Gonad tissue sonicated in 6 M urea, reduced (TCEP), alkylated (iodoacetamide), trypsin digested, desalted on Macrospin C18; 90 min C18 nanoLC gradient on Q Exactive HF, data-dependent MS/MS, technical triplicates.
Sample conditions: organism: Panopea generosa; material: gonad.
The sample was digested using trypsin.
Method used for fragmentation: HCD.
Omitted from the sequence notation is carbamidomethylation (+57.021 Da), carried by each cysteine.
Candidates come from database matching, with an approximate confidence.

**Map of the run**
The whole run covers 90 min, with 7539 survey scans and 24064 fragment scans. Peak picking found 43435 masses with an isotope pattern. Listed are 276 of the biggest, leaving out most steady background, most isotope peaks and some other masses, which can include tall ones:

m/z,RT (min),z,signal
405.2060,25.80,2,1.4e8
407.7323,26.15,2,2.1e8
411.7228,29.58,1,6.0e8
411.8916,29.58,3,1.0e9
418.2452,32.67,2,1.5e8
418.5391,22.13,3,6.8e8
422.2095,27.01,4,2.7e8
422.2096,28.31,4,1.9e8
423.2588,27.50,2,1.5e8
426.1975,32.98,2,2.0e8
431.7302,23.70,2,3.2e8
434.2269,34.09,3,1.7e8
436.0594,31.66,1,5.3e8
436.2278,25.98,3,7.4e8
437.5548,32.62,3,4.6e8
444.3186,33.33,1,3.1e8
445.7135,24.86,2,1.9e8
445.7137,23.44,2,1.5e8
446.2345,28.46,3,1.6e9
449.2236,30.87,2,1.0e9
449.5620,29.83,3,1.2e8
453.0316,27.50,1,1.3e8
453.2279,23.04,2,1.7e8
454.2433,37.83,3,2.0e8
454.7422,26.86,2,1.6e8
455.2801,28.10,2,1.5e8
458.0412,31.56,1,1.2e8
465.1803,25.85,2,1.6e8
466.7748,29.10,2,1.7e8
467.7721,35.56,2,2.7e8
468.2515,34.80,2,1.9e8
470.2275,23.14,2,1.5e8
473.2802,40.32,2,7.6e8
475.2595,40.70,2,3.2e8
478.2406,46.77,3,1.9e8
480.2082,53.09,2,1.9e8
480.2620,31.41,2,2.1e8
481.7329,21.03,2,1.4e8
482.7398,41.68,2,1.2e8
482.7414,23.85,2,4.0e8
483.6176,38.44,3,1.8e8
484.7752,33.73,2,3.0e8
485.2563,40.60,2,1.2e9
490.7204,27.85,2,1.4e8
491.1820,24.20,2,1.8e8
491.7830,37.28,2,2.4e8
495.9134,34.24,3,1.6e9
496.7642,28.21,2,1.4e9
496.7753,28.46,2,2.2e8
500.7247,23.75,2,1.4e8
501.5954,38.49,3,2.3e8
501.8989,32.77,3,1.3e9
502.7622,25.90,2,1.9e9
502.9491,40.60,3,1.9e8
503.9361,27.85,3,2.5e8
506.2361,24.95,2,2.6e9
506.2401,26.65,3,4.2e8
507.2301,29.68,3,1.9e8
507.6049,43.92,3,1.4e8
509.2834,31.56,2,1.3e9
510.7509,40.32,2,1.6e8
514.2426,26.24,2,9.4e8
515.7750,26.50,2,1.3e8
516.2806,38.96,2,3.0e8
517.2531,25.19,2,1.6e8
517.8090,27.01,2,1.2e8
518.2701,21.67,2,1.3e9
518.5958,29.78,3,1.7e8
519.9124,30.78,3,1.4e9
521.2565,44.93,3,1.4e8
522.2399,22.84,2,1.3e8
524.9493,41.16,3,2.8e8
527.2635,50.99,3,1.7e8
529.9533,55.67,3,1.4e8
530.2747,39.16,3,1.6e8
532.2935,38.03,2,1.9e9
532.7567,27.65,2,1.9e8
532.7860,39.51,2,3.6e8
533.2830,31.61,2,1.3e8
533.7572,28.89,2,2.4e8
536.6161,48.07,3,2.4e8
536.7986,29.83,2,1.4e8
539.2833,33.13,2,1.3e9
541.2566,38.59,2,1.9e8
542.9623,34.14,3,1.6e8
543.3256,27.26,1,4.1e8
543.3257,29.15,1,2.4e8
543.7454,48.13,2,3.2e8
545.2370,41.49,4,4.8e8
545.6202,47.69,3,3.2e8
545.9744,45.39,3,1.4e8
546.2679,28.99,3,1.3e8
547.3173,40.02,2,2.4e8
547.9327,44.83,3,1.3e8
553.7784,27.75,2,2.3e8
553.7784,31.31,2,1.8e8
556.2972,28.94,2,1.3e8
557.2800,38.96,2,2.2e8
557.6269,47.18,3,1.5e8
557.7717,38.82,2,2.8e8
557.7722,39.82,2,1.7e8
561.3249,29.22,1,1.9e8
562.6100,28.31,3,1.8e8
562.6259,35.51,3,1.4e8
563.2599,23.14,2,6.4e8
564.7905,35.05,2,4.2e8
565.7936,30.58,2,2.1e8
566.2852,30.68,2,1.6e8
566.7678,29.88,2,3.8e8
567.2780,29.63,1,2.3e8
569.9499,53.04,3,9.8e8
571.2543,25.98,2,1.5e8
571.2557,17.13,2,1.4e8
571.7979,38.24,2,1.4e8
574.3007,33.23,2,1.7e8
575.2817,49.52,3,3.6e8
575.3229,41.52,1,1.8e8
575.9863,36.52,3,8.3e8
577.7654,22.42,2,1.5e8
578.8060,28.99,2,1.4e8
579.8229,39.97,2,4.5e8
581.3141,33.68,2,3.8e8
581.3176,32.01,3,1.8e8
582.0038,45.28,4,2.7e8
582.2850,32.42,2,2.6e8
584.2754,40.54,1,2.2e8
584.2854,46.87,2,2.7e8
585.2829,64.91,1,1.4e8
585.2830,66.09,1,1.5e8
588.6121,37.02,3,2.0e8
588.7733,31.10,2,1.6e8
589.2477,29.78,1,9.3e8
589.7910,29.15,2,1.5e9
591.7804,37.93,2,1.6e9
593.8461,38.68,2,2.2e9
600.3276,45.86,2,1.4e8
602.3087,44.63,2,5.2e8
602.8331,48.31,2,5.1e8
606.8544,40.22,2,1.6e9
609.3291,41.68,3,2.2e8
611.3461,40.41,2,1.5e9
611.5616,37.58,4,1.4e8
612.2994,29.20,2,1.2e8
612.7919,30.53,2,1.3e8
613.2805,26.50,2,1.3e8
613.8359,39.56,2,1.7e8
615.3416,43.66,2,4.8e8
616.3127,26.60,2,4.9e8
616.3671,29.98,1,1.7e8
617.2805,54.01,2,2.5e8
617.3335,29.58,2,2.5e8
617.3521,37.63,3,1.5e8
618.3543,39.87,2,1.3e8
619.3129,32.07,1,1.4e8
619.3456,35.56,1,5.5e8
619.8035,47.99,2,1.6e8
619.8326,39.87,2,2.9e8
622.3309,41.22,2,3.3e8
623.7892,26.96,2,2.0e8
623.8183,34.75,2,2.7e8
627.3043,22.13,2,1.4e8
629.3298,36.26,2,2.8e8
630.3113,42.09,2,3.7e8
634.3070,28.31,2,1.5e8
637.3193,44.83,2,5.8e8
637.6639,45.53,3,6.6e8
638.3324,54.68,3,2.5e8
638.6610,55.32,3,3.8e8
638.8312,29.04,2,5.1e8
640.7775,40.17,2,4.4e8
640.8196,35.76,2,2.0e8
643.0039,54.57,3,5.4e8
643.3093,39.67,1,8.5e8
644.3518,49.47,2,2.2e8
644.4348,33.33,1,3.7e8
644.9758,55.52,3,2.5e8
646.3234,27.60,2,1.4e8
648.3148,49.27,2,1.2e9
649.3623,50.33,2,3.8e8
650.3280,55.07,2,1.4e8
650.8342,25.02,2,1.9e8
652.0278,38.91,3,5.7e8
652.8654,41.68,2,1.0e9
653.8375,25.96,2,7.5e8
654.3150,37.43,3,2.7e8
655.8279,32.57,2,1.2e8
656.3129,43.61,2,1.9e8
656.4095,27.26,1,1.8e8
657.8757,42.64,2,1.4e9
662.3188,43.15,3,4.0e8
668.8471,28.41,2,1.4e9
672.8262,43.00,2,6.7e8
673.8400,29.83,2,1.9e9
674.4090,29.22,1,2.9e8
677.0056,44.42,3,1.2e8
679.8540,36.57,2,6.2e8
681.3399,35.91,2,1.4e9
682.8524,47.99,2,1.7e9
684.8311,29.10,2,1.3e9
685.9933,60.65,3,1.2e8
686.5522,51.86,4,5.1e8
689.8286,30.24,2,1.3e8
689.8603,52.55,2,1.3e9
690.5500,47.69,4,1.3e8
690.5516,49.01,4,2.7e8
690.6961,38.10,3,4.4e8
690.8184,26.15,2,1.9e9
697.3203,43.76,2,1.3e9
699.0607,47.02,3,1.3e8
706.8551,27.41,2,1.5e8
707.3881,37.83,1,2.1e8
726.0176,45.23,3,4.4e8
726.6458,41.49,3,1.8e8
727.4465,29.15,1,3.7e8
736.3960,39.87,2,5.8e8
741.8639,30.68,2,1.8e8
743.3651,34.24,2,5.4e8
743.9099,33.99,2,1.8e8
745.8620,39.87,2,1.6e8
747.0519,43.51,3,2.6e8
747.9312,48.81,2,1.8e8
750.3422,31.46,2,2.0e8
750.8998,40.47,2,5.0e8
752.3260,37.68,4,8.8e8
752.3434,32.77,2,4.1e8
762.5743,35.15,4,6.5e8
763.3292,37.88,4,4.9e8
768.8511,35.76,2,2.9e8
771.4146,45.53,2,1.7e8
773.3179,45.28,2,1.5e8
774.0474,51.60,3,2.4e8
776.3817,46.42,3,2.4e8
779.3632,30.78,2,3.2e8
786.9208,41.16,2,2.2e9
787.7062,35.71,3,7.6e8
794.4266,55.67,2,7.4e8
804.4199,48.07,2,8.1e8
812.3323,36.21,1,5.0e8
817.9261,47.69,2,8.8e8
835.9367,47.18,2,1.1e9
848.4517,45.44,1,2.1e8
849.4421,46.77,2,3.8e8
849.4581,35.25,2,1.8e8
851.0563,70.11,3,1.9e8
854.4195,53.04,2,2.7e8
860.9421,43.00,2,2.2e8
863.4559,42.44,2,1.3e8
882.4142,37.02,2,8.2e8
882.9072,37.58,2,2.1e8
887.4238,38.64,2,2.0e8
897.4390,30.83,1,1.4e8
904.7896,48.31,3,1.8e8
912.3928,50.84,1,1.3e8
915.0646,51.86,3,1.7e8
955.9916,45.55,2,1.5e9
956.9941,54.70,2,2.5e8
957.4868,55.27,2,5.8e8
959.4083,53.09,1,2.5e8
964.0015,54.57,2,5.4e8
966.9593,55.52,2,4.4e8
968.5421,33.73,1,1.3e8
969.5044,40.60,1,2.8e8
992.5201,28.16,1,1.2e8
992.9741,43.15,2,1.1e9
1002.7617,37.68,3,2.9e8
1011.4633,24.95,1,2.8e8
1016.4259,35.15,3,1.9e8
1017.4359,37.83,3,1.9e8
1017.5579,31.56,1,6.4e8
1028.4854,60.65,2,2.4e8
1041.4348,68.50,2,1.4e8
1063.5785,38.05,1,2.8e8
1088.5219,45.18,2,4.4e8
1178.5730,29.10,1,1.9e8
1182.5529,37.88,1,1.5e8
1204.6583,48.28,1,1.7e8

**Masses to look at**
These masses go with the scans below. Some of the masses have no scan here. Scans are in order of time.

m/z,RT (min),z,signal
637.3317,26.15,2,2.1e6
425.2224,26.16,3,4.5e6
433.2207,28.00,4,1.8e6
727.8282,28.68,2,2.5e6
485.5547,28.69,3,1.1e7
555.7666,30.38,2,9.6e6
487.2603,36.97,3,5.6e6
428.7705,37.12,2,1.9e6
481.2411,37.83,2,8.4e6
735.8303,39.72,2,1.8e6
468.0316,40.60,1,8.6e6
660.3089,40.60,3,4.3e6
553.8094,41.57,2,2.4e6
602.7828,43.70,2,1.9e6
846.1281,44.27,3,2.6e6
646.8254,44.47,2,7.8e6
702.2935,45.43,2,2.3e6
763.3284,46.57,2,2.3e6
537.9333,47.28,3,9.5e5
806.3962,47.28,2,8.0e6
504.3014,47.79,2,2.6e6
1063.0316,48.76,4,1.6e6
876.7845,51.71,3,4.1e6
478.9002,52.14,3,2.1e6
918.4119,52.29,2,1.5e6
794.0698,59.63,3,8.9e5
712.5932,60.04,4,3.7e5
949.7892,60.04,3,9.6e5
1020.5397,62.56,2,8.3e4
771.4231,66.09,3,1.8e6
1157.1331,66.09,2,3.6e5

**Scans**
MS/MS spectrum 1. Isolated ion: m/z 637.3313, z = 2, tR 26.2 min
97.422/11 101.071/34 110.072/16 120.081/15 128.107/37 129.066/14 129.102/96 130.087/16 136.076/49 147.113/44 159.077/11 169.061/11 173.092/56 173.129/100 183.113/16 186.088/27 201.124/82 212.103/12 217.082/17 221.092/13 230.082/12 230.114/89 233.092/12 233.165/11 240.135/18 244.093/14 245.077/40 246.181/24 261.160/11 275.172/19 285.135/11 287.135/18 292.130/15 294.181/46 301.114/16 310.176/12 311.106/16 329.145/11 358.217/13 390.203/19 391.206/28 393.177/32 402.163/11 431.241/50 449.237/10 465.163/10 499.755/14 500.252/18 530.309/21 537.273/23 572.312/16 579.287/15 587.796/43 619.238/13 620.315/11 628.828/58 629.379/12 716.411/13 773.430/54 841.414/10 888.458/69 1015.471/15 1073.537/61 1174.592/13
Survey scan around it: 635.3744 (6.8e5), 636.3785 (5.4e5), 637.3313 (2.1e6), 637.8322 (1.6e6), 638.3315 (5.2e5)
Labelled peaks: [(147.113, "y1+ +K"), (294.181, "y2+ +F"), (431.241, "y3+ +H"), (530.309, "y4+ +V"), (629.379, "y5+ +V"), (716.411, "y6+ +S"), (773.430, "y7+ +G"), (888.458, "y8+ +D"), (1073.537, "y10+ +GQ"), (537.273, "y10++"), (1174.592, "y11+ +T"), (587.796, "y11++"), (201.124, "b2+ +VT"), (129.102, "y1-H2O+"), (130.087, "y1-NH3+"), (499.755, "y9-H2O++"), (500.252, "y9-NH3++"), (579.287, "y11-NH3++"), (183.113, "b2-H2O+"), (240.135, "b3-H2O+"), (173.129, "a2+"), (159.077, "int TG"), (186.088, "int GQ"), (244.093, "int QD"), (285.135, "int HF"), (287.135, "int TGQ"), (301.114, "int GQD"), (402.163, "int TGQD"), (101.071, "imm(Q)"), (110.072, "imm(H)"), (120.081, "imm(F)")]
Top hit: VTGQDGSVVHFK - confident, 99%

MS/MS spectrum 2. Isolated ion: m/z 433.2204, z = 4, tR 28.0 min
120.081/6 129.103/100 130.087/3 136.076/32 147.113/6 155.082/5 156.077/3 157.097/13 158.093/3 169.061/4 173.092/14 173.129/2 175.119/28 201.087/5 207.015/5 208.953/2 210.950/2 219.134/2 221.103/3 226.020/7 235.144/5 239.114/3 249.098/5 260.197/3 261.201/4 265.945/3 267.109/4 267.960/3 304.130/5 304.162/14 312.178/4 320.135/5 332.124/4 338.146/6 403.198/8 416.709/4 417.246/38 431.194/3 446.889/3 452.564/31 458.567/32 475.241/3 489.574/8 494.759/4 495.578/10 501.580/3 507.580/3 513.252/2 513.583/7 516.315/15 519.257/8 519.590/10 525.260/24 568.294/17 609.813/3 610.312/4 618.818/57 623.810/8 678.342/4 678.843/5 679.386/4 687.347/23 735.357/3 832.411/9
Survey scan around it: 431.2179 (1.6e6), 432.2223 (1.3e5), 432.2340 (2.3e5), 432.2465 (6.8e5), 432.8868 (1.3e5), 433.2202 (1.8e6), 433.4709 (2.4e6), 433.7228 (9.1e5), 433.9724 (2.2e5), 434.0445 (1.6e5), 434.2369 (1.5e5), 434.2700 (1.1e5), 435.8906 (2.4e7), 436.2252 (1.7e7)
Labelled peaks: [(175.119, "y1+ +R"), (312.178, "y2+ +H"), (475.241, "y3+ +Y"), (735.357, "y5+ +PY"), (832.411, "y6+ +P"), (416.709, "y6++"), (494.759, "y7++ +R"), (568.294, "y8++ +F"), (618.818, "y9++ +T"), (687.347, "y10++ +H"), (458.567, "y10+++"), (501.580, "y11+++ +E"), (519.257, "b12+++"), (158.093, "y1-NH3+"), (609.813, "y9-H2O++"), (678.342, "y10-H2O++"), (120.081, "imm(F)"), (136.076, "imm(Y)"), (519.590, "b12+++ iso1"), (610.312, "y9-H2O++ iso1"), (678.843, "y10-H2O++ iso1")]
Top hit: VQEHTFRPPYYHR - confident, 99%

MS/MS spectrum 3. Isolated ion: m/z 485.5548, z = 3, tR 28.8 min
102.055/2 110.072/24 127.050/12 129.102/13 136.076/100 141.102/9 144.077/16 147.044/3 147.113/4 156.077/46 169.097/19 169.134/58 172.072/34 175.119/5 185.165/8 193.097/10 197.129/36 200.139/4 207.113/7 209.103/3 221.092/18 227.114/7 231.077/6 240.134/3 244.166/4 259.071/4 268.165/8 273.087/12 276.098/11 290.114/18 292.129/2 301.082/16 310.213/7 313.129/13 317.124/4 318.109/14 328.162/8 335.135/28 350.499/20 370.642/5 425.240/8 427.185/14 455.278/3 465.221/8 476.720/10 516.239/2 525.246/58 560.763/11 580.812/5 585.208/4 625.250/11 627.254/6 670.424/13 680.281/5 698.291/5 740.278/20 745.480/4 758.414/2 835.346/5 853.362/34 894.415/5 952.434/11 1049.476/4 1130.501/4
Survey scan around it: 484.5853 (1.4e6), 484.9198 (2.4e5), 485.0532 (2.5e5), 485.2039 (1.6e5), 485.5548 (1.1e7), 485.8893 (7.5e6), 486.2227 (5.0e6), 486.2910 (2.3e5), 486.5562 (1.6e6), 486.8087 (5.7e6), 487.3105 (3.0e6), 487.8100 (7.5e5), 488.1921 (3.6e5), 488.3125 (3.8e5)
Labelled peaks: [(156.077, "y1+ +H"), (227.114, "y2+ +A"), (328.162, "y3+ +T"), (465.221, "y4+ +H"), (625.250, "y5+ +C"), (313.129, "y5++"), (740.278, "y6+ +D"), (370.642, "y6++"), (853.362, "y7+ +L"), (427.185, "y7++"), (952.434, "y8+ +V"), (476.720, "y8++"), (1049.476, "y9+ +P"), (525.246, "y9++"), (560.763, "y10++ +A"), (172.072, "b2+ +NG"), (335.135, "b3+ +Y"), (209.103, "y2-H2O+"), (835.346, "y7-H2O+"), (516.239, "y9-H2O++"), (317.124, "b3-H2O+"), (318.109, "b3-NH3+"), (144.077, "a2+"), (141.102, "int AP-CO"), (169.097, "int AP"), (169.134, "int PV-CO"), (193.097, "int GY-CO"), (197.129, "int PV"), (221.092, "int GY"), (268.165, "int APV"), (292.129, "int GYA"), (310.213, "int PVL"), (425.240, "int PVLD"), (110.072, "imm(H)"), (136.076, "imm(Y)")]
Top hit: NGYAPVLDCHTAH - confident, 99%

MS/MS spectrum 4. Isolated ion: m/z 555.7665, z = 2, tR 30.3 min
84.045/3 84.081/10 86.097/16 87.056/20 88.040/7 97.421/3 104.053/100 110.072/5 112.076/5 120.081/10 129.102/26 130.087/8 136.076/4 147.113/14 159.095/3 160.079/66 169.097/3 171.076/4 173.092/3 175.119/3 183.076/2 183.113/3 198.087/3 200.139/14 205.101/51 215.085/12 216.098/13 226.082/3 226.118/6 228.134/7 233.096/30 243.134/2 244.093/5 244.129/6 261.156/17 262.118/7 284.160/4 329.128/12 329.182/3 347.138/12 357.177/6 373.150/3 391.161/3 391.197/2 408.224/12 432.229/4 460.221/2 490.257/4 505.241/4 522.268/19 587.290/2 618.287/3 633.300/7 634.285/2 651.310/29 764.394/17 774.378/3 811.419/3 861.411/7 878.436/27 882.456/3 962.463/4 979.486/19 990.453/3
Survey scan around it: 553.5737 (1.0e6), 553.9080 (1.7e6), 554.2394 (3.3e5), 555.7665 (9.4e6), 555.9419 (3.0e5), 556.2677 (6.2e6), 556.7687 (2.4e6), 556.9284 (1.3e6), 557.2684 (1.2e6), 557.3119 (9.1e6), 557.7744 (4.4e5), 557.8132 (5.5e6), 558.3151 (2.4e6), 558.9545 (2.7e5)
Labelled peaks: [(147.113, "y1+ +K"), (261.156, "y2+ +N"), (408.224, "y3+ +F"), (522.268, "y4+ +N"), (651.310, "y5+ +E"), (764.394, "y6+ +I"), (878.436, "y7+ +N"), (979.486, "y8+ +T"), (233.096, "b2+ +MT"), (347.138, "b3+ +N"), (460.221, "b4+ +I"), (129.102, "y1-H2O+"), (130.087, "y1-NH3+"), (244.129, "y2-NH3+"), (391.197, "y3-NH3+"), (505.241, "y4-NH3+"), (633.300, "y5-H2O+"), (634.285, "y5-NH3+"), (861.411, "y7-NH3+"), (962.463, "y8-NH3+"), (215.085, "b2-H2O+"), (329.128, "b3-H2O+"), (205.101, "a2+"), (432.229, "a4+"), (198.087, "int TN-H2O"), (200.139, "int NI-CO"), (216.098, "int TN"), (226.082, "int EN-H2O"), (228.134, "int NI"), (243.134, "int IE"), (244.093, "int EN"), (262.118, "int NF"), (329.182, "int TNI"), (357.177, "int NIE"), (373.150, "int ENF-H2O"), (391.161, "int ENF"), (84.045, "imm(E-H2O)"), (84.081, "imm(K-NH3)"), (86.097, "imm(L/I)"), (87.056, "imm(N)"), (104.053, "imm(M)"), (120.081, "imm(F)")]
Top hit: MTNIENFNK - confident, 99%

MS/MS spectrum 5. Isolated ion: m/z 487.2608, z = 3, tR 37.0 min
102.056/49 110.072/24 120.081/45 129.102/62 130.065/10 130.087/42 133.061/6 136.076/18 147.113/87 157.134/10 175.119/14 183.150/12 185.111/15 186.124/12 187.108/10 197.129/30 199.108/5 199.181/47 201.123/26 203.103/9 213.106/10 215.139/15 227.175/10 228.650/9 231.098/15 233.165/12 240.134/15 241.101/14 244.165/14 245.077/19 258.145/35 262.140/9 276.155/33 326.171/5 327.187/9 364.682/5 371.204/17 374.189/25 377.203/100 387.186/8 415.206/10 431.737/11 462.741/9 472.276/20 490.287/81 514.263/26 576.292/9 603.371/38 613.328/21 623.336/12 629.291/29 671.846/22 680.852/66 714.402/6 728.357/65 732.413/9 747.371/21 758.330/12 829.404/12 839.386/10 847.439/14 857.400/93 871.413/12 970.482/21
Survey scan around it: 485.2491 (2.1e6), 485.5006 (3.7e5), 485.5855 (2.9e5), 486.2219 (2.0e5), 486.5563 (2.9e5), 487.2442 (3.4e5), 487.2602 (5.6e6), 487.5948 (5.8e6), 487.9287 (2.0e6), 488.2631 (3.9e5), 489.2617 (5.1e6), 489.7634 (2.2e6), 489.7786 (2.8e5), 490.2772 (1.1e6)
Labelled peaks: [(147.113, "y1+ +K"), (276.155, "y2+ +E"), (377.203, "y3+ +T"), (490.287, "y4+ +L"), (603.371, "y5+ +L"), (732.413, "y6+ +E"), (847.439, "y7+ +D"), (623.336, "y10++ +RLE"), (680.852, "y11++ +D"), (371.204, "b3+ +VDR"), (613.328, "b5+ +LE"), (728.357, "b6+ +D"), (364.682, "b6++"), (857.400, "b7+ +E"), (970.482, "b8+ +L"), (129.102, "y1-H2O+"), (130.087, "y1-NH3+"), (258.145, "y2-H2O+"), (472.276, "y4-H2O+"), (714.402, "y6-H2O+"), (671.846, "y11-H2O++"), (839.386, "b7-H2O+"), (187.108, "a2+"), (829.404, "a7+"), (197.129, "int LT-H2O"), (199.181, "int LL-CO"), (203.103, "int TE-CO"), (215.139, "int LT"), (227.175, "int LL"), (231.098, "int TE"), (245.077, "int ED"), (514.263, "int DRLE"), (102.056, "imm(E)")]
Top hit: VDRLEDELLTEK - confident, 99%

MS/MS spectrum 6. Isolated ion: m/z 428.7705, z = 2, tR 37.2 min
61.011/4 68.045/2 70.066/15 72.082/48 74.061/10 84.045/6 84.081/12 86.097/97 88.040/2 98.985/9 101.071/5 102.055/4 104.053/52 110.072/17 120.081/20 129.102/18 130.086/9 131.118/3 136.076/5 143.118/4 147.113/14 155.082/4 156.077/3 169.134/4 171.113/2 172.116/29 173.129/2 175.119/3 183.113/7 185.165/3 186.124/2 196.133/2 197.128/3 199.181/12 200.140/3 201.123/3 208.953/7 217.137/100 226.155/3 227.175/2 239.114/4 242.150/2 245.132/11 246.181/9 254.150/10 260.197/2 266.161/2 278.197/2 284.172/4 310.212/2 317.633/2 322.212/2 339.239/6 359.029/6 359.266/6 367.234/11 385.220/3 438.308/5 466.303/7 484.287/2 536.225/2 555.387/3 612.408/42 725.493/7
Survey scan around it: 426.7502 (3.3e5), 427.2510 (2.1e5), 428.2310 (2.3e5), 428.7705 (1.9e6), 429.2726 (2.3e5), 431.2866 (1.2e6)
Labelled peaks: [(147.113, "y1+ +K"), (246.181, "y2+ +V"), (359.266, "y3+ +L"), (555.387, "y5+ +PV"), (278.197, "y5++"), (612.408, "y6+ +G"), (725.493, "y7+ +I"), (245.132, "b2+ +MI"), (129.102, "y1-H2O+"), (130.086, "y1-NH3+"), (217.137, "a2+"), (143.118, "int IG-CO"), (155.082, "int GP"), (169.134, "int PV-CO"), (171.113, "int IG"), (197.128, "int PV"), (254.150, "int GPV"), (310.212, "int PVL"), (367.234, "int IGPV"), (70.066, "imm(P)"), (72.082, "imm(V)"), (84.081, "imm(K-NH3)"), (86.097, "imm(L/I)"), (104.053, "imm(M)")]
Top hit: MIGPVLVK - confident, 98%

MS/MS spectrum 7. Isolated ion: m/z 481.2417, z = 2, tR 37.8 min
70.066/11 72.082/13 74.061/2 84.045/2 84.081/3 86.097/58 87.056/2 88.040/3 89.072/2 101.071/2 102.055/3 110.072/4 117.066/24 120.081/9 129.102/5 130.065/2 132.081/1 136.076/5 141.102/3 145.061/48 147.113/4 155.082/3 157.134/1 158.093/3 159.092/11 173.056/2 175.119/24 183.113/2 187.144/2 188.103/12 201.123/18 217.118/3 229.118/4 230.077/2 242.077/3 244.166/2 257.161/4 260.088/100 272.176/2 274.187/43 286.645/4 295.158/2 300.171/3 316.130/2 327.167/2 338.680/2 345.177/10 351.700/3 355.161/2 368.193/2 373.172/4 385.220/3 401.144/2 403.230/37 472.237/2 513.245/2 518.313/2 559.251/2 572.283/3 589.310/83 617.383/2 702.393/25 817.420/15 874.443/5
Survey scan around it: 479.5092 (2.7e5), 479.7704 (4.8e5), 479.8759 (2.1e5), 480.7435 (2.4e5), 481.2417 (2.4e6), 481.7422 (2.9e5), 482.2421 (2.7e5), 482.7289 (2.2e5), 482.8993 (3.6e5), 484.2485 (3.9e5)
Labelled peaks: [(175.119, "y1+ +R"), (274.187, "y2+ +V"), (403.230, "y3+ +E"), (589.310, "y4+ +W"), (295.158, "y4++"), (702.393, "y5+ +L"), (351.700, "y5++"), (817.420, "y6+ +D"), (874.443, "y7+ +G"), (145.061, "b2+ +SG"), (260.088, "b3+ +D"), (373.172, "b4+ +L"), (559.251, "b5+ +W"), (158.093, "y1-NH3+"), (257.161, "y2-NH3+"), (385.220, "y3-H2O+"), (572.283, "y4-NH3+"), (286.645, "y4-NH3++"), (242.077, "b3-H2O+"), (355.161, "b4-H2O+"), (117.066, "a2+"), (345.177, "a4+"), (472.237, "prec-H2O++"), (173.056, "int GD"), (201.123, "int DL-CO"), (229.118, "int DL"), (272.176, "int LW-CO"), (300.171, "int LW"), (316.130, "int WE"), (72.082, "imm(V)"), (84.045, "imm(E-H2O)"), (86.097, "imm(L/I)"), (88.040, "imm(D)"), (102.055, "imm(E)"), (159.092, "imm(W)")]
Top hit: SGDLWEVR - confident, 99%

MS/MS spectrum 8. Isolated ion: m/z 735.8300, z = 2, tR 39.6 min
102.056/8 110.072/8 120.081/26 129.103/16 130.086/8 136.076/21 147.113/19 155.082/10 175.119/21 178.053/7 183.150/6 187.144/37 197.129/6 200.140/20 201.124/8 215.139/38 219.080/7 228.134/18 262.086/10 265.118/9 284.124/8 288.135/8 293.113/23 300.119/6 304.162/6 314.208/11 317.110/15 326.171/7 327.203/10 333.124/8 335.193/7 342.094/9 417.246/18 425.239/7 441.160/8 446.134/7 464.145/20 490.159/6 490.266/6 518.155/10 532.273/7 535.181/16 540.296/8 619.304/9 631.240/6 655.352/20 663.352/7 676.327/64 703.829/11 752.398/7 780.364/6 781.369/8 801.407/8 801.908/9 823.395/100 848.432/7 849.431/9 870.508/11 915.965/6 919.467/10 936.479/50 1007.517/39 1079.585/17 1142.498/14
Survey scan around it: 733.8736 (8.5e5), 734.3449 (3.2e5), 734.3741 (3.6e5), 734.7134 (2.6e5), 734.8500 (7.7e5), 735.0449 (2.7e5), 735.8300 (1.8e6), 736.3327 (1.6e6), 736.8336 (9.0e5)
Labelled peaks: [(175.119, "y1+ +R"), (304.162, "y2+ +E"), (619.304, "y5+ +TDV"), (676.327, "y6+ +G"), (823.395, "y7+ +F"), (936.479, "y8+ +L"), (1007.517, "y9+ +A"), (317.110, "b3+ +DSN"), (464.145, "b4+ +M(ox)"), (535.181, "b5+ +A"), (446.134, "b4-H2O+"), (518.155, "b5-NH3+"), (631.240, "b6-NH3+"), (703.829, "prec-CH4SO++"), (219.080, "int M(ox)A"), (262.086, "int NM(ox)"), (333.124, "int NM(ox)A"), (102.056, "imm(E)"), (120.081, "imm(F)")]
Top hit: DSNM(ox)ALFGTDVER - confident, 99%

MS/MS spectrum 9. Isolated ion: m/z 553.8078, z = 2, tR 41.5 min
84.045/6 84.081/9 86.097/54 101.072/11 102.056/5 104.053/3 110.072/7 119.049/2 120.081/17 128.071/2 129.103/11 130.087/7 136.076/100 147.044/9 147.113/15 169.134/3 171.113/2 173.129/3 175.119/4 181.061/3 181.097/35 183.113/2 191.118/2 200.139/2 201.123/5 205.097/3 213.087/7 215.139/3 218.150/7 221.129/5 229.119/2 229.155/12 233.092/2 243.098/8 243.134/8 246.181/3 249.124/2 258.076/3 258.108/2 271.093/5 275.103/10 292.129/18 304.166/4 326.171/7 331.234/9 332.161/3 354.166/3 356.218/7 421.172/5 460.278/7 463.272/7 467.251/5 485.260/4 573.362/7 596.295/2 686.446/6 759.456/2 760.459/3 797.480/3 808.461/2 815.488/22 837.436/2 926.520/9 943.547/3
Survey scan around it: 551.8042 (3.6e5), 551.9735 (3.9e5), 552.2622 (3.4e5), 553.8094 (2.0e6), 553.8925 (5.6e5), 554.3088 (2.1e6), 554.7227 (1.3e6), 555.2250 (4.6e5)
Labelled peaks: [(147.113, "y1+ +K"), (218.150, "y2+ +A"), (331.234, "y3+ +L"), (460.278, "y4+ +E"), (573.362, "y5+ +L"), (686.446, "y6+ +L"), (815.488, "y7+ +E"), (943.547, "y8+ +Q"), (292.129, "b2+ +YQ"), (421.172, "b3+ +E"), (129.103, "y1-H2O+"), (130.087, "y1-NH3+"), (200.139, "y2-H2O+"), (201.123, "y2-NH3+"), (797.480, "y7-H2O+"), (926.520, "y8-NH3+"), (463.272, "y8-H2O++"), (275.103, "b2-NH3+"), (215.139, "int EL-CO"), (243.134, "int EL"), (258.108, "int QE"), (356.218, "int ELL"), (485.260, "int ELLE"), (84.045, "imm(E-H2O)"), (84.081, "imm(K-NH3)"), (86.097, "imm(L/I)"), (101.072, "imm(Q)"), (102.056, "imm(E)"), (136.076, "imm(Y)")]
Top hit: YQELLELAK - confident, 99%

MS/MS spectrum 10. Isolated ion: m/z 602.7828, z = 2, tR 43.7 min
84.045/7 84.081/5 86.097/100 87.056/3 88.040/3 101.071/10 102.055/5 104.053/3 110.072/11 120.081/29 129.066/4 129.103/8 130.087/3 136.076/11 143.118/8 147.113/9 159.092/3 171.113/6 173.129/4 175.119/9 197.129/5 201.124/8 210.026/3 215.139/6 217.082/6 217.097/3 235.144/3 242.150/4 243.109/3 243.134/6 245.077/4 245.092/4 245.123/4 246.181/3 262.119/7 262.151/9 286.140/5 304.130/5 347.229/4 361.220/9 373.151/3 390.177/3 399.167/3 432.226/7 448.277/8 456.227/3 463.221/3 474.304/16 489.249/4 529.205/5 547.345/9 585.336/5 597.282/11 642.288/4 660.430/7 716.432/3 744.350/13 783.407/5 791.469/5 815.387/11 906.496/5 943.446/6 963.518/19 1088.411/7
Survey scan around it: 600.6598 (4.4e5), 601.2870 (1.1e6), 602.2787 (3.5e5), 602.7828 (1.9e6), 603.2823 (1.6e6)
Labelled peaks: [(175.119, "y1+ +R"), (262.151, "y2+ +S"), (597.282, "y5+ +GFM"), (744.350, "y6+ +F"), (815.387, "y7+ +A"), (943.446, "y8+ +Q"), (262.119, "b2+ +FN"), (390.177, "b3+ +Q"), (245.123, "y2-NH3+"), (463.221, "y8-H2O++"), (245.092, "b2-NH3+"), (373.151, "b3-NH3+"), (84.045, "imm(Q-NH3)"), (87.056, "imm(N)"), (101.071, "imm(Q)"), (104.053, "imm(M)"), (120.081, "imm(F)")]
Top hit: FNQAFGFMSR - confident, 99%

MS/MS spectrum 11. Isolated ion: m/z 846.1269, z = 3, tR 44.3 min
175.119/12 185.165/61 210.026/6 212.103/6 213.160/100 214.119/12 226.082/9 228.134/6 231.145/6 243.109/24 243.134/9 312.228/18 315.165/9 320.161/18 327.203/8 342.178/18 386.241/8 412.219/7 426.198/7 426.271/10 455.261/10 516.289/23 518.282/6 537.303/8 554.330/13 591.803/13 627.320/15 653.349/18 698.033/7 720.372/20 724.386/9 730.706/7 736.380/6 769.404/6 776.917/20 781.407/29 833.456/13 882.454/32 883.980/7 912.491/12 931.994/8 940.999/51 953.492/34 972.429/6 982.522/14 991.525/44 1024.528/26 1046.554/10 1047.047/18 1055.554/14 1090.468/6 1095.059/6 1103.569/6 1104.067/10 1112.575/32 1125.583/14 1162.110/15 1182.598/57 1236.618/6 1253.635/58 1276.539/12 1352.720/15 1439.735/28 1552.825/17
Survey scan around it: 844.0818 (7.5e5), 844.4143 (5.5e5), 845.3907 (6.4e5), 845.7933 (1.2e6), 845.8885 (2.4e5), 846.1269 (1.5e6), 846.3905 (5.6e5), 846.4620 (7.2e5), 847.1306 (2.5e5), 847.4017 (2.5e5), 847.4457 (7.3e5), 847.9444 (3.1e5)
Labelled peaks: [(228.134, "b2+ +IN")]
Top hit: INIDEHLKLDFIREIGITHMK picked at isotope +1 - doubtful, 25%; KGEVIEIGIPFIGVPM(ox)PSGHWKK picked at isotope +1 - doubtful, 10%; none of these - leaning, 65%
The evidence is split between these peptides.

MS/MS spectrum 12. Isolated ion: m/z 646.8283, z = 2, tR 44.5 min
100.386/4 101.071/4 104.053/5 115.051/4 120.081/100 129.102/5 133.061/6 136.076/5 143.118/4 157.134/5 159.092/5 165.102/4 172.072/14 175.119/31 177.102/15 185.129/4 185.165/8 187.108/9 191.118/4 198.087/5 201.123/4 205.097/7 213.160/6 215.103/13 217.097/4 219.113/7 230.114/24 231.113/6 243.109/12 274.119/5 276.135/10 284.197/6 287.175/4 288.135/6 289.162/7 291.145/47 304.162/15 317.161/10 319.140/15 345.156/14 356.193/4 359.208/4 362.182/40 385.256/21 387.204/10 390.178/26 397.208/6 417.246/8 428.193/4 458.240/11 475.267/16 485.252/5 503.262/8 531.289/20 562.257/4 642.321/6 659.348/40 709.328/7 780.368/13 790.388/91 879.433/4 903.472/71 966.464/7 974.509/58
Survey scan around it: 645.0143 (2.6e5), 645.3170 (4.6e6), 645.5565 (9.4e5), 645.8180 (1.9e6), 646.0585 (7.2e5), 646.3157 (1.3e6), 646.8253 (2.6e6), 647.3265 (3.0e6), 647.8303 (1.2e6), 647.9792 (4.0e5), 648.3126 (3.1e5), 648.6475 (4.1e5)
Labelled peaks: [(175.119, "y1+ +R"), (304.162, "y2+ +E"), (417.246, "y3+ +I"), (531.289, "y4+ +N"), (659.348, "y5+ +Q"), (790.388, "y6+ +M"), (903.472, "y7+ +L"), (974.509, "y8+ +A"), (115.051, "b2+ +GG"), (172.072, "b3+ +G"), (319.140, "b4+ +F"), (390.178, "b5+ +A"), (503.262, "b6+ +L"), (642.321, "y5-NH3+"), (485.252, "b6-H2O+"), (291.145, "a4+"), (362.182, "a5+"), (475.267, "a6+"), (157.134, "int AL-CO"), (177.102, "int GF-CO"), (185.129, "int AL"), (191.118, "int FA-CO"), (205.097, "int GF"), (219.113, "int FA"), (243.109, "int QN"), (276.135, "int GFA"), (356.193, "int QNI"), (101.071, "imm(Q)"), (104.053, "imm(M)"), (120.081, "imm(F)")]
Top hit: GGGFALMQNIER - confident, 99%

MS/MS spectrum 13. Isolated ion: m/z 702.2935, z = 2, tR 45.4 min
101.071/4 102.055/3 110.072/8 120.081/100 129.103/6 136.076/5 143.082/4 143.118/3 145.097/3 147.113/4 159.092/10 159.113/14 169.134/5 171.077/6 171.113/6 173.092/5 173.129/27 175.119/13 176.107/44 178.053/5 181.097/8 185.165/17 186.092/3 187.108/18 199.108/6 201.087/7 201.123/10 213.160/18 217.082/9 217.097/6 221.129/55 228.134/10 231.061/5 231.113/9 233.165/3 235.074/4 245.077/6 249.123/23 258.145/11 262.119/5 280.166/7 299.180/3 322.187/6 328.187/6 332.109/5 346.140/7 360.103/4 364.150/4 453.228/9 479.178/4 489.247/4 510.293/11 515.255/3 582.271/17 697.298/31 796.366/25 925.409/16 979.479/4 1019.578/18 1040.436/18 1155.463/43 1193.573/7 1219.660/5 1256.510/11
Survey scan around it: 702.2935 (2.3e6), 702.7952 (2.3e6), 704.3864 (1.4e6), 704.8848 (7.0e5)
Labelled peaks: [(175.119, "y1+ +R"), (322.187, "y2+ +F"), (453.228, "y3+ +M"), (582.271, "y4+ +E"), (697.298, "y5+ +D"), (796.366, "y6+ +V"), (925.409, "y7+ +E"), (1040.436, "y8+ +D"), (1155.463, "y9+ +D"), (1256.510, "y10+ +T"), (249.123, "b2+ +FT"), (364.150, "b3+ +D"), (479.178, "b4+ +D"), (231.113, "b2-H2O+"), (346.140, "b3-H2O+"), (221.129, "a2+"), (217.082, "int TD"), (231.061, "int DD"), (245.077, "int DE"), (332.109, "int TDD"), (360.103, "int DDE"), (102.055, "imm(E)"), (120.081, "imm(F)")]
Top hit: FTDDEVDEMFR - confident, 99%

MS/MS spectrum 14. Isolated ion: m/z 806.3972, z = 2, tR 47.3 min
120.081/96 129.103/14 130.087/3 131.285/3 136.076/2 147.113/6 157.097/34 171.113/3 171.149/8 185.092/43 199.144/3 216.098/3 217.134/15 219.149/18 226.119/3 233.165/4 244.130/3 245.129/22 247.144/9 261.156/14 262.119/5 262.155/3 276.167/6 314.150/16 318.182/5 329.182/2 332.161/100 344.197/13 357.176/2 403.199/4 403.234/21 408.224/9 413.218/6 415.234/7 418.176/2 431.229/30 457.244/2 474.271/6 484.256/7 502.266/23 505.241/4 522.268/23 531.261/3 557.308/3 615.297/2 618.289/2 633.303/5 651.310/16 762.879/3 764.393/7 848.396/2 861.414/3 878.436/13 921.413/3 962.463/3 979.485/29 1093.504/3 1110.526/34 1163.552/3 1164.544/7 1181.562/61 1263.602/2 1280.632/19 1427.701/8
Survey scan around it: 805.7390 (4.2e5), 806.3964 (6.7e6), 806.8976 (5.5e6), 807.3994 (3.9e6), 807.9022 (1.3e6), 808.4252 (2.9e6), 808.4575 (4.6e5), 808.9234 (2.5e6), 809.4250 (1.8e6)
Against scan 4, this peptide measures about 501.26 Da heavier. Recurring here: scan 4's y1+, y2+, y3+, y4+, y5+, y6+, y7+ and y8+. Moved by the same mass: scan 4's b3+ to 848.396 (b8+ here).
Labelled peaks: [(147.113, "y1+ +K"), (261.156, "y2+ +N"), (408.224, "y3+ +F"), (522.268, "y4+ +N"), (651.310, "y5+ +E"), (764.393, "y6+ +I"), (878.436, "y7+ +N"), (979.485, "y8+ +T"), (1110.526, "y9+ +M"), (1181.562, "y10+ +A"), (1280.632, "y11+ +V"), (1427.701, "y12+ +F"), (762.879, "y13++ +P"), (185.092, "b2+ +SP"), (332.161, "b3+ +F"), (431.229, "b4+ +V"), (502.266, "b5+ +A"), (633.303, "b6+ +M"), (848.396, "b8+ +TN"), (129.103, "y1-H2O+"), (130.087, "y1-NH3+"), (244.130, "y2-NH3+"), (505.241, "y4-NH3+"), (861.414, "y7-NH3+"), (962.463, "y8-NH3+"), (1093.504, "y9-NH3+"), (1163.552, "y10-H2O+"), (1164.544, "y10-NH3+"), (1263.602, "y11-NH3+"), (314.150, "b3-H2O+"), (413.218, "b4-H2O+"), (484.256, "b5-H2O+"), (615.297, "b6-H2O+"), (157.097, "a2+"), (403.234, "a4+"), (474.271, "a5+"), (171.113, "int VA"), (216.098, "int TN"), (217.134, "int PF-CO"), (219.149, "int FV-CO"), (245.129, "int PF"), (247.144, "int FV"), (262.119, "int NF"), (318.182, "int FVA"), (329.182, "int TNI"), (344.197, "int PFV"), (357.176, "int NIE"), (403.199, "int VAMT"), (415.234, "int PFVA"), (418.176, "int AMTN"), (120.081, "imm(F)")]
Top hit: SPFVAMTNIENFNK - confident, 99%

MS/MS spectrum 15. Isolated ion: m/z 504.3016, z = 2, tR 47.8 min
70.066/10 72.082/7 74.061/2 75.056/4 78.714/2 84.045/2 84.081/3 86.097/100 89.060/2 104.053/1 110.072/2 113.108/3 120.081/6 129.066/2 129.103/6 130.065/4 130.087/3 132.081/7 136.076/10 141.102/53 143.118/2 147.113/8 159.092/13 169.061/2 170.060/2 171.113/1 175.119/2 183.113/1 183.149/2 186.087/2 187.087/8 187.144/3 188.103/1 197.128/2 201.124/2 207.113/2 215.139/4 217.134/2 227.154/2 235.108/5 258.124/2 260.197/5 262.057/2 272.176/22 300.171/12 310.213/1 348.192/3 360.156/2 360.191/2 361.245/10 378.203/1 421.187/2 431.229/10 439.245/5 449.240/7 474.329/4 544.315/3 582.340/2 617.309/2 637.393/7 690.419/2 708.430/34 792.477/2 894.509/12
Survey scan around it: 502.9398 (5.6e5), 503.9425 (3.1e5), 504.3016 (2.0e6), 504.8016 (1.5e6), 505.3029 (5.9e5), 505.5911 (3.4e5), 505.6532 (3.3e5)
Labelled peaks: [(147.113, "y1+ +K"), (260.197, "y2+ +I"), (361.245, "y3+ +T"), (474.329, "y4+ +L"), (637.393, "y5+ +Y"), (708.430, "y6+ +A"), (894.509, "y7+ +W"), (300.171, "b2+ +IW"), (129.103, "y1-H2O+"), (130.087, "y1-NH3+"), (690.419, "y6-H2O+"), (439.245, "y7-NH3++"), (272.176, "a2+"), (187.144, "int LT-CO"), (197.128, "int LT-H2O"), (207.113, "int AY-CO"), (215.139, "int LT"), (235.108, "int AY"), (258.124, "int WA"), (348.192, "int AYL"), (360.191, "int YLT-H2O"), (378.203, "int YLT"), (421.187, "int WAY"), (449.240, "int AYLT"), (74.061, "imm(T)"), (84.081, "imm(K-NH3)"), (86.097, "imm(L/I)"), (136.076, "imm(Y)"), (159.092, "imm(W)")]
Top hit: IWAYLTIK - confident, 99%

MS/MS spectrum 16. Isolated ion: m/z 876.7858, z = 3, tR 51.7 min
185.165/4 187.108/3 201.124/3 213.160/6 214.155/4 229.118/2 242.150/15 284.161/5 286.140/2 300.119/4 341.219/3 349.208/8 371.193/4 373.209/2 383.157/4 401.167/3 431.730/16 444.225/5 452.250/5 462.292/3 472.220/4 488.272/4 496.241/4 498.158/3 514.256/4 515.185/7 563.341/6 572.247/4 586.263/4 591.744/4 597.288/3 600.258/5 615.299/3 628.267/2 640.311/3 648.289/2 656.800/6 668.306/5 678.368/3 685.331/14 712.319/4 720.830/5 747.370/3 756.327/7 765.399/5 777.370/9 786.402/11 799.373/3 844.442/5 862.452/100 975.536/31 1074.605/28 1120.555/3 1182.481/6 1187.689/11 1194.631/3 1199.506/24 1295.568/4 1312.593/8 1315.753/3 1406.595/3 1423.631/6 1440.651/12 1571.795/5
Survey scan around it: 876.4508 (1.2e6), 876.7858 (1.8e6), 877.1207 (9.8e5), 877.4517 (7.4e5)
Labelled peaks: nothing assigned
Top hit: unknown

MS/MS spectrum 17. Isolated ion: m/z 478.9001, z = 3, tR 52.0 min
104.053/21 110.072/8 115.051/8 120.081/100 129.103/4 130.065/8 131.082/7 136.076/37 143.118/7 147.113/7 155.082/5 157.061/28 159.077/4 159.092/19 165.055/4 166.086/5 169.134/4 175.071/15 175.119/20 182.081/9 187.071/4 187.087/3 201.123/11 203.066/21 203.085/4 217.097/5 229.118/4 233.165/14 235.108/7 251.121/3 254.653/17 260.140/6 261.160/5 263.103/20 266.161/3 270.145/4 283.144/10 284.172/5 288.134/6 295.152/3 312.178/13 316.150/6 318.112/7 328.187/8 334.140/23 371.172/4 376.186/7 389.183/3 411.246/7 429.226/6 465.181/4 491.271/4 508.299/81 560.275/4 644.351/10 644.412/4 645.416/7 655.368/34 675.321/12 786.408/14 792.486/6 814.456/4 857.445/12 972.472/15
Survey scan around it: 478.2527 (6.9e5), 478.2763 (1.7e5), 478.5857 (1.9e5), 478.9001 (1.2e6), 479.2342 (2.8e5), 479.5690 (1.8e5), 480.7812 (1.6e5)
Labelled peaks: [(175.119, "y1+ +R"), (312.178, "y2+ +H"), (411.246, "y3+ +V"), (508.299, "y4+ +P"), (254.653, "y4++"), (655.368, "y5+ +F"), (328.187, "y5++"), (786.408, "y6+ +M"), (857.445, "y7+ +A"), (429.226, "y7++"), (972.472, "y8+ +D"), (560.275, "y9++ +F"), (203.066, "b2+ +SD"), (316.150, "b3+ +I"), (295.152, "y2-NH3+"), (491.271, "y4-NH3+"), (175.071, "a2+"), (159.077, "int DA-CO"), (187.071, "int DA"), (201.123, "int DI-CO"), (203.085, "int AM"), (229.118, "int DI"), (233.165, "int IF-CO"), (235.108, "int FD-CO"), (261.160, "int IF"), (263.103, "int FD"), (318.112, "int DAM"), (334.140, "int FDA"), (376.186, "int DIF"), (465.181, "int FDAM"), (104.053, "imm(M)"), (110.072, "imm(H)"), (120.081, "imm(F)")]
Top hit: SDIFDAMFPVHR - confident, 99%

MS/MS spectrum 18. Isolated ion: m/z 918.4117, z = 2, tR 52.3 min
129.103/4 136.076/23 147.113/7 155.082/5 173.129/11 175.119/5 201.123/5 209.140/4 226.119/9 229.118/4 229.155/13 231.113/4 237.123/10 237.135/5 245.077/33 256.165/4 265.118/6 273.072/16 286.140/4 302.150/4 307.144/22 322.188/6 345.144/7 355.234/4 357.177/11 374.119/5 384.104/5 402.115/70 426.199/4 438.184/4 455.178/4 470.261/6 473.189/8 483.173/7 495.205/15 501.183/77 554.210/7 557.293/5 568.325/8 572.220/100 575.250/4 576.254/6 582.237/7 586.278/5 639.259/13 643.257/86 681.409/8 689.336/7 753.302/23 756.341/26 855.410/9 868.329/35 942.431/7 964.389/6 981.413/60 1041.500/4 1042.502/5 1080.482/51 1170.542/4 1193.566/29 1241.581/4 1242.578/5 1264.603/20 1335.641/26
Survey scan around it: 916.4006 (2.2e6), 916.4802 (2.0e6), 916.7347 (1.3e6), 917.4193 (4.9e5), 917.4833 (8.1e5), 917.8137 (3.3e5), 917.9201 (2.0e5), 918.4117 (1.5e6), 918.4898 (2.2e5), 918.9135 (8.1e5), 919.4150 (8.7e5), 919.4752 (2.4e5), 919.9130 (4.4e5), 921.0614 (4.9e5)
Labelled peaks: [(147.113, "y1+ +K"), (307.144, "y2+ +C"), (438.184, "y3+ +M"), (495.205, "y4+ +G"), (582.237, "y5+ +S"), (639.259, "y6+ +G"), (753.302, "y7+ +N"), (868.329, "y8+ +D"), (981.413, "y9+ +I"), (1080.482, "y10+ +V"), (1193.566, "y11+ +L"), (1264.603, "y12+ +A"), (1335.641, "y13+ +A"), (402.115, "b3+ +(ac)-DED"), (501.183, "b4+ +V"), (572.220, "b5+ +A"), (643.257, "b6+ +A"), (756.341, "b7+ +L"), (855.410, "b8+ +V"), (129.103, "y1-H2O+"), (964.389, "y9-NH3+"), (384.104, "b3-H2O+"), (483.173, "b4-H2O+"), (554.210, "b5-H2O+"), (374.119, "a3+"), (473.189, "a4+"), (201.123, "int ID-CO"), (229.118, "int ID"), (245.077, "int ED"), (256.165, "int AAL"), (286.140, "int DVA"), (355.234, "int VAAL"), (357.177, "int DVAA")]
Top hit: (ac)-DEDVAALVIDNGSGMCK - leaning, 70%; (ac)-DEDVAAIVIDNGSGMCK - doubtful, 25%
The I/L forms fit the peaks equally well.

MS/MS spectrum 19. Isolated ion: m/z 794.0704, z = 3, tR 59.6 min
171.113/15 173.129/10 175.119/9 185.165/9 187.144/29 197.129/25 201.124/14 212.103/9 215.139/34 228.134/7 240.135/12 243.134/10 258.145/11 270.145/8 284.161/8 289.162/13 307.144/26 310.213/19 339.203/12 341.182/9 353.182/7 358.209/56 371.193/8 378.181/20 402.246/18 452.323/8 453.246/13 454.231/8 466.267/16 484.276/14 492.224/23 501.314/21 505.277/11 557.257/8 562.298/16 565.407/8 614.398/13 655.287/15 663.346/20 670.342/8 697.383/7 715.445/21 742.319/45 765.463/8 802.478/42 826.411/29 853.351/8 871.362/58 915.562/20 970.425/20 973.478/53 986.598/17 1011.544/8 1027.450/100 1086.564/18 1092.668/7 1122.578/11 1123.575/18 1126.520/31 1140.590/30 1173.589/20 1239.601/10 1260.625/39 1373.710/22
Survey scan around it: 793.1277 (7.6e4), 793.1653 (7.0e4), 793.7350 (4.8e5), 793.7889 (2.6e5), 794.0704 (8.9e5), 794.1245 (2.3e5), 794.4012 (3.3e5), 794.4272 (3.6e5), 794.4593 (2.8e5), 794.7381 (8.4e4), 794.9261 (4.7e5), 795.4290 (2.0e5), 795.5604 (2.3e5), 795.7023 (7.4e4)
Labelled peaks: [(175.119, "y1+ +R"), (1011.544, "y7+"), (1140.590, "y8+ +E"), (1126.520, "b11+"), (1239.601, "b12+ +L"), (1122.578, "y8-H2O+"), (1123.575, "y8-NH3+")]
Top hit: YYGGESASITPLEELFQRYR picked at isotope +1 - tentative, 40%; none of these - tentative, 60%

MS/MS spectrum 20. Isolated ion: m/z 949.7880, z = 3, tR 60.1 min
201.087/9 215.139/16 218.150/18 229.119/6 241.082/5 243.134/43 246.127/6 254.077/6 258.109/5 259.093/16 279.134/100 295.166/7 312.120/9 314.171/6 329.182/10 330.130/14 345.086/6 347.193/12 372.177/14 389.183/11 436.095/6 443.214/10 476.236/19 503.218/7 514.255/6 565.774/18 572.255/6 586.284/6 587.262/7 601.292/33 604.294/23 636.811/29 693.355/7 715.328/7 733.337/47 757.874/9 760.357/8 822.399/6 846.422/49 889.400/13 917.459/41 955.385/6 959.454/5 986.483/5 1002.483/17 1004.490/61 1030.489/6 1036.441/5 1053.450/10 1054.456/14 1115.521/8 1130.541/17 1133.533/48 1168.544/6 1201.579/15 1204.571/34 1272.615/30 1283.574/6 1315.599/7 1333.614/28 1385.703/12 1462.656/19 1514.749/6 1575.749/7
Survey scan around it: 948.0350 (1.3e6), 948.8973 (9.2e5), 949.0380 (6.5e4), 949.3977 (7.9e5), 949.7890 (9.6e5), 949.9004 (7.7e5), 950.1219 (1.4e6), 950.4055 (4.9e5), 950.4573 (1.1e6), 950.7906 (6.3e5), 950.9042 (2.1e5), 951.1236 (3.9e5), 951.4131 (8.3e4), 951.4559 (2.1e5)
Labelled peaks: [(218.150, "y2+ +AK"), (347.193, "y3+ +E"), (476.236, "y4+ +E"), (604.294, "y5+ +Q"), (733.337, "y6+ +E"), (846.422, "y7+ +L"), (917.459, "y8+ +A"), (1004.490, "y9+ +S"), (1133.533, "y10+ +E"), (1204.571, "y11+ +A"), (1333.614, "y12+ +E"), (1462.656, "y13+ +E"), (1575.749, "y14+ +L"), (243.134, "b2+ +LE"), (503.218, "b4+ +ME"), (760.357, "b6+ +KE"), (889.400, "b7+ +E"), (1002.483, "b8+ +L"), (1130.541, "b9+ +Q"), (565.774, "b9++"), (1201.579, "b10+ +A"), (601.292, "b10++"), (1272.615, "b11+ +A"), (636.811, "b11++"), (1385.703, "b12+ +L"), (693.355, "b12++"), (1514.749, "b13+ +E"), (757.874, "b13++"), (822.399, "b14++ +E"), (1315.599, "b23++"), (329.182, "y3-H2O+"), (586.284, "y5-H2O+"), (587.262, "y5-NH3+"), (715.328, "y6-H2O+"), (986.483, "y9-H2O+"), (1115.521, "y10-H2O+"), (215.139, "a2+"), (201.087, "int EA"), (241.082, "int EE-H2O"), (258.109, "int EQ"), (259.093, "int EE"), (312.120, "int EEA-H2O"), (314.171, "int ALE"), (330.130, "int EEA"), (372.177, "int EEL"), (389.183, "int MEK"), (443.214, "int ALEE")]
Top hit: LEMEKEELQAALEEAESALEQEEAK - confident, 99%

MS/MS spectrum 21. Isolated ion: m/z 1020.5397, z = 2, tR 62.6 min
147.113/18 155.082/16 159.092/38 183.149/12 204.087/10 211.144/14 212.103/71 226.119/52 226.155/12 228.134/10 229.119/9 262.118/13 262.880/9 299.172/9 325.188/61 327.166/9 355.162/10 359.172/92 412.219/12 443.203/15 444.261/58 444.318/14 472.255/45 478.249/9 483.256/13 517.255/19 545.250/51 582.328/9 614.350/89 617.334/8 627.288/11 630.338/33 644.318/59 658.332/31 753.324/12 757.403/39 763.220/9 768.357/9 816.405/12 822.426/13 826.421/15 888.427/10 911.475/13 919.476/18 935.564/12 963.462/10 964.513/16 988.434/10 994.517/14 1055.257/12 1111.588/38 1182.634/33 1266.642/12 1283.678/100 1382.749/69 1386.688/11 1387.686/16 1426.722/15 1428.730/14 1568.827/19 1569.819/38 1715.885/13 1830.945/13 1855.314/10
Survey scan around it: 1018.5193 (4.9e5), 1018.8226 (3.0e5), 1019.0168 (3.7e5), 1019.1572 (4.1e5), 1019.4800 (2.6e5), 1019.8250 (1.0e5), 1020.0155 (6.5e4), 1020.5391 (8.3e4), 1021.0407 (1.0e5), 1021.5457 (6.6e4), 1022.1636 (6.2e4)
Labelled peaks: [(614.350, "y6+"), (964.513, "y9+ +VNH"), (1111.588, "y10+ +F"), (1182.634, "y11+ +A"), (1283.678, "y12+ +T"), (1382.749, "y13+ +V"), (1568.827, "y14+ +W"), (1715.885, "y15+ +F"), (211.144, "b2+ +IP"), (325.188, "b3+ +N"), (472.255, "b4+ +F"), (658.332, "b5+ +W"), (757.403, "b6+ +V"), (1426.722, "b12+"), (826.421, "b14++ +PQ"), (919.476, "b16++ +VS"), (1266.642, "y12-NH3+"), (911.475, "b8-H2O+"), (183.149, "a2+"), (444.261, "a4+"), (630.338, "a5+"), (212.103, "int PN"), (226.119, "int PQ"), (228.134, "int QV"), (262.118, "int NF"), (359.172, "int PNF"), (412.219, "int PQVS"), (483.256, "int PQVSA"), (545.250, "int PNFW"), (644.318, "int PNFWV"), (159.092, "imm(W)")]
Top hit: IPNFWVTAFVNHPQVSAL - confident, 99%

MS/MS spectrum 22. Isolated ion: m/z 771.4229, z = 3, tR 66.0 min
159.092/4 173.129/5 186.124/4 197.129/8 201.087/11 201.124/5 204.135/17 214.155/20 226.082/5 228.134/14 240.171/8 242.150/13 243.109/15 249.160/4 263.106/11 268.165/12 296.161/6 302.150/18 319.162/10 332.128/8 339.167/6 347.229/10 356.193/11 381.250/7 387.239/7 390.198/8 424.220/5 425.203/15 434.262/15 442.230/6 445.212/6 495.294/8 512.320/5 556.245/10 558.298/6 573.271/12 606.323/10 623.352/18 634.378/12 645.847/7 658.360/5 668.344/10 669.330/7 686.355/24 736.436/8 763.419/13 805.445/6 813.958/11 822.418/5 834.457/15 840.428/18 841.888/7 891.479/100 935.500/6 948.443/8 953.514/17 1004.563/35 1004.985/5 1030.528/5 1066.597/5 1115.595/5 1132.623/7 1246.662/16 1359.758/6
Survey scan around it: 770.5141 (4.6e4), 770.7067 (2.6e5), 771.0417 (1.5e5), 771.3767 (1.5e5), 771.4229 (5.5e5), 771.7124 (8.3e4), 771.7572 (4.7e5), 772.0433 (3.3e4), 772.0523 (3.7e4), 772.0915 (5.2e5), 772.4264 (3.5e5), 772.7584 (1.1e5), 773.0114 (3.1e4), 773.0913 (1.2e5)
Labelled peaks: [(347.229, "y3+ +SLK"), (434.262, "y4+ +S"), (634.378, "y6+ +SL"), (763.419, "y7+ +E"), (834.457, "y8+ +A"), (891.479, "y9+ +G"), (1004.563, "y10+ +L"), (1132.623, "y11+ +Q"), (1246.662, "y12+ +N"), (1359.758, "y13+ +L"), (813.958, "y16++ +PGI"), (242.150, "b2+ +QI"), (442.230, "b4+ +AE"), (573.271, "b5+ +M"), (686.355, "b6+ +L"), (840.428, "b8+ +PG"), (953.514, "b9+ +I"), (1066.597, "b10+ +L"), (1115.595, "y11-NH3+"), (558.298, "y11-NH3++"), (805.445, "y16-NH3++"), (296.161, "b3-NH3+"), (424.220, "b4-H2O+"), (425.203, "b4-NH3+"), (556.245, "b5-NH3+"), (668.344, "b6-H2O+"), (669.330, "b6-NH3+"), (822.418, "b8-H2O+"), (935.500, "b9-H2O+"), (214.155, "a2+"), (658.360, "a6+"), (173.129, "int SL-CO"), (201.087, "int AE"), (201.124, "int SL"), (228.134, "int LN"), (243.109, "int NQ"), (268.165, "int LPG"), (332.128, "int AEM"), (356.193, "int LNQ"), (381.250, "int LPGI"), (445.212, "int IAEM"), (495.294, "int PGILN"), (623.352, "int PGILNQ")]
Top hit: QIAEMLPGILNQLGAESLSSLK - confident, 99%

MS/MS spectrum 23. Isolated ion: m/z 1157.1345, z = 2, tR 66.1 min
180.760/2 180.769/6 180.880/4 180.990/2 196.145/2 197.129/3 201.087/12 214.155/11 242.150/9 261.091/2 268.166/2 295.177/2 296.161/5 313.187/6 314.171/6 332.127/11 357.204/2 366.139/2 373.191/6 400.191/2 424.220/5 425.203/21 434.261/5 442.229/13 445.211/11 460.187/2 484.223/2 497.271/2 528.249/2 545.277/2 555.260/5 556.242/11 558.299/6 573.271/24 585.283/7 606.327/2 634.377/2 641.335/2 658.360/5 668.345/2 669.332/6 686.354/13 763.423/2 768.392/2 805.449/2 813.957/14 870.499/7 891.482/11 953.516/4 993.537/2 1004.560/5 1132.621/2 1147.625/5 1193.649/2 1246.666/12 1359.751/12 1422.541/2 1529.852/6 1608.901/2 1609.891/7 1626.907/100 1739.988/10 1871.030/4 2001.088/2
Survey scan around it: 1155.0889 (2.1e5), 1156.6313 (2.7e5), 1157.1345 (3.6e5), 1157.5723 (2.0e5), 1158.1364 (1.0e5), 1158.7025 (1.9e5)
Labelled peaks: [(434.261, "y4+"), (634.377, "y6+ +SL"), (763.423, "y7+ +E"), (891.482, "y9+ +GA"), (1004.560, "y10+ +L"), (1132.621, "y11+ +Q"), (1246.666, "y12+ +N"), (1359.751, "y13+ +L"), (1529.852, "y15+ +GI"), (1626.907, "y16+ +P"), (813.957, "y16++"), (1739.988, "y17+ +L"), (870.499, "y17++"), (1871.030, "y18+ +M"), (242.150, "b2+ +QI"), (313.187, "b3+ +A"), (442.229, "b4+ +E"), (573.271, "b5+ +M"), (686.354, "b6+ +L"), (953.516, "b9+ +PGI"), (558.299, "y11-NH3++"), (1608.901, "y16-H2O+"), (1609.891, "y16-NH3+"), (805.449, "y16-NH3++"), (295.177, "b3-H2O+"), (296.161, "b3-NH3+"), (424.220, "b4-H2O+"), (425.203, "b4-NH3+"), (555.260, "b5-H2O+"), (556.242, "b5-NH3+"), (668.345, "b6-H2O+"), (669.332, "b6-NH3+"), (214.155, "a2+"), (545.277, "a5+"), (658.360, "a6+"), (1147.625, "prec-H2O++"), (201.087, "int AE"), (261.091, "int EM"), (268.166, "int LPG"), (314.171, "int IAE"), (332.127, "int AEM"), (445.211, "int IAEM")]
Top hit: QIAEMLPGILNQLGAESLSSLK picked at isotope +1 - confident, 99%

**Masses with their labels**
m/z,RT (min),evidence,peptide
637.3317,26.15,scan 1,VTGQDGSVVHFK
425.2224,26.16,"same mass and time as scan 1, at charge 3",VTGQDGSVVHFK
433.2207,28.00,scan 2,VQEHTFRPPYYHR
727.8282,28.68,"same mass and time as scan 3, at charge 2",NGYAPVLDCHTAH
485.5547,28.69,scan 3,NGYAPVLDCHTAH
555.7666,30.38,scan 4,MTNIENFNK
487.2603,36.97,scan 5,VDRLEDELLTEK
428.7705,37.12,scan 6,MIGPVLVK
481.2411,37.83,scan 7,SGDLWEVR
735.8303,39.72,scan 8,DSNM(ox)ALFGTDVER
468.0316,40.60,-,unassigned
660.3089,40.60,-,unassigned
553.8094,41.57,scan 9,YQELLELAK
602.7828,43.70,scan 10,FNQAFGFMSR
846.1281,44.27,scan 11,INIDEHLKLDFIREIGITHMK picked at isotope +1 (only a guess)
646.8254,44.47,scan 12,GGGFALMQNIER
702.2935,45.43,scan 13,FTDDEVDEMFR
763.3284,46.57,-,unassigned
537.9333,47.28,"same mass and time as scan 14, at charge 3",SPFVAMTNIENFNK
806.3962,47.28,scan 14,SPFVAMTNIENFNK
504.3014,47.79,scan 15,IWAYLTIK
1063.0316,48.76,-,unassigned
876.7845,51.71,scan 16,unassigned
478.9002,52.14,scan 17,SDIFDAMFPVHR
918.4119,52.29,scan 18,(ac)-DEDVAALVIDNGSGMCK (I or L uncertain)
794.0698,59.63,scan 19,YYGGESASITPLEELFQRYR picked at isotope +1 (only a guess)
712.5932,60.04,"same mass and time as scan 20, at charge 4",LEMEKEELQAALEEAESALEQEEAK
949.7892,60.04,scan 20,LEMEKEELQAALEEAESALEQEEAK
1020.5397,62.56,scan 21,IPNFWVTAFVNHPQVSAL
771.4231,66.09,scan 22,QIAEMLPGILNQLGAESLSSLK
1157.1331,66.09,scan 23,QIAEMLPGILNQLGAESLSSLK picked at isotope +1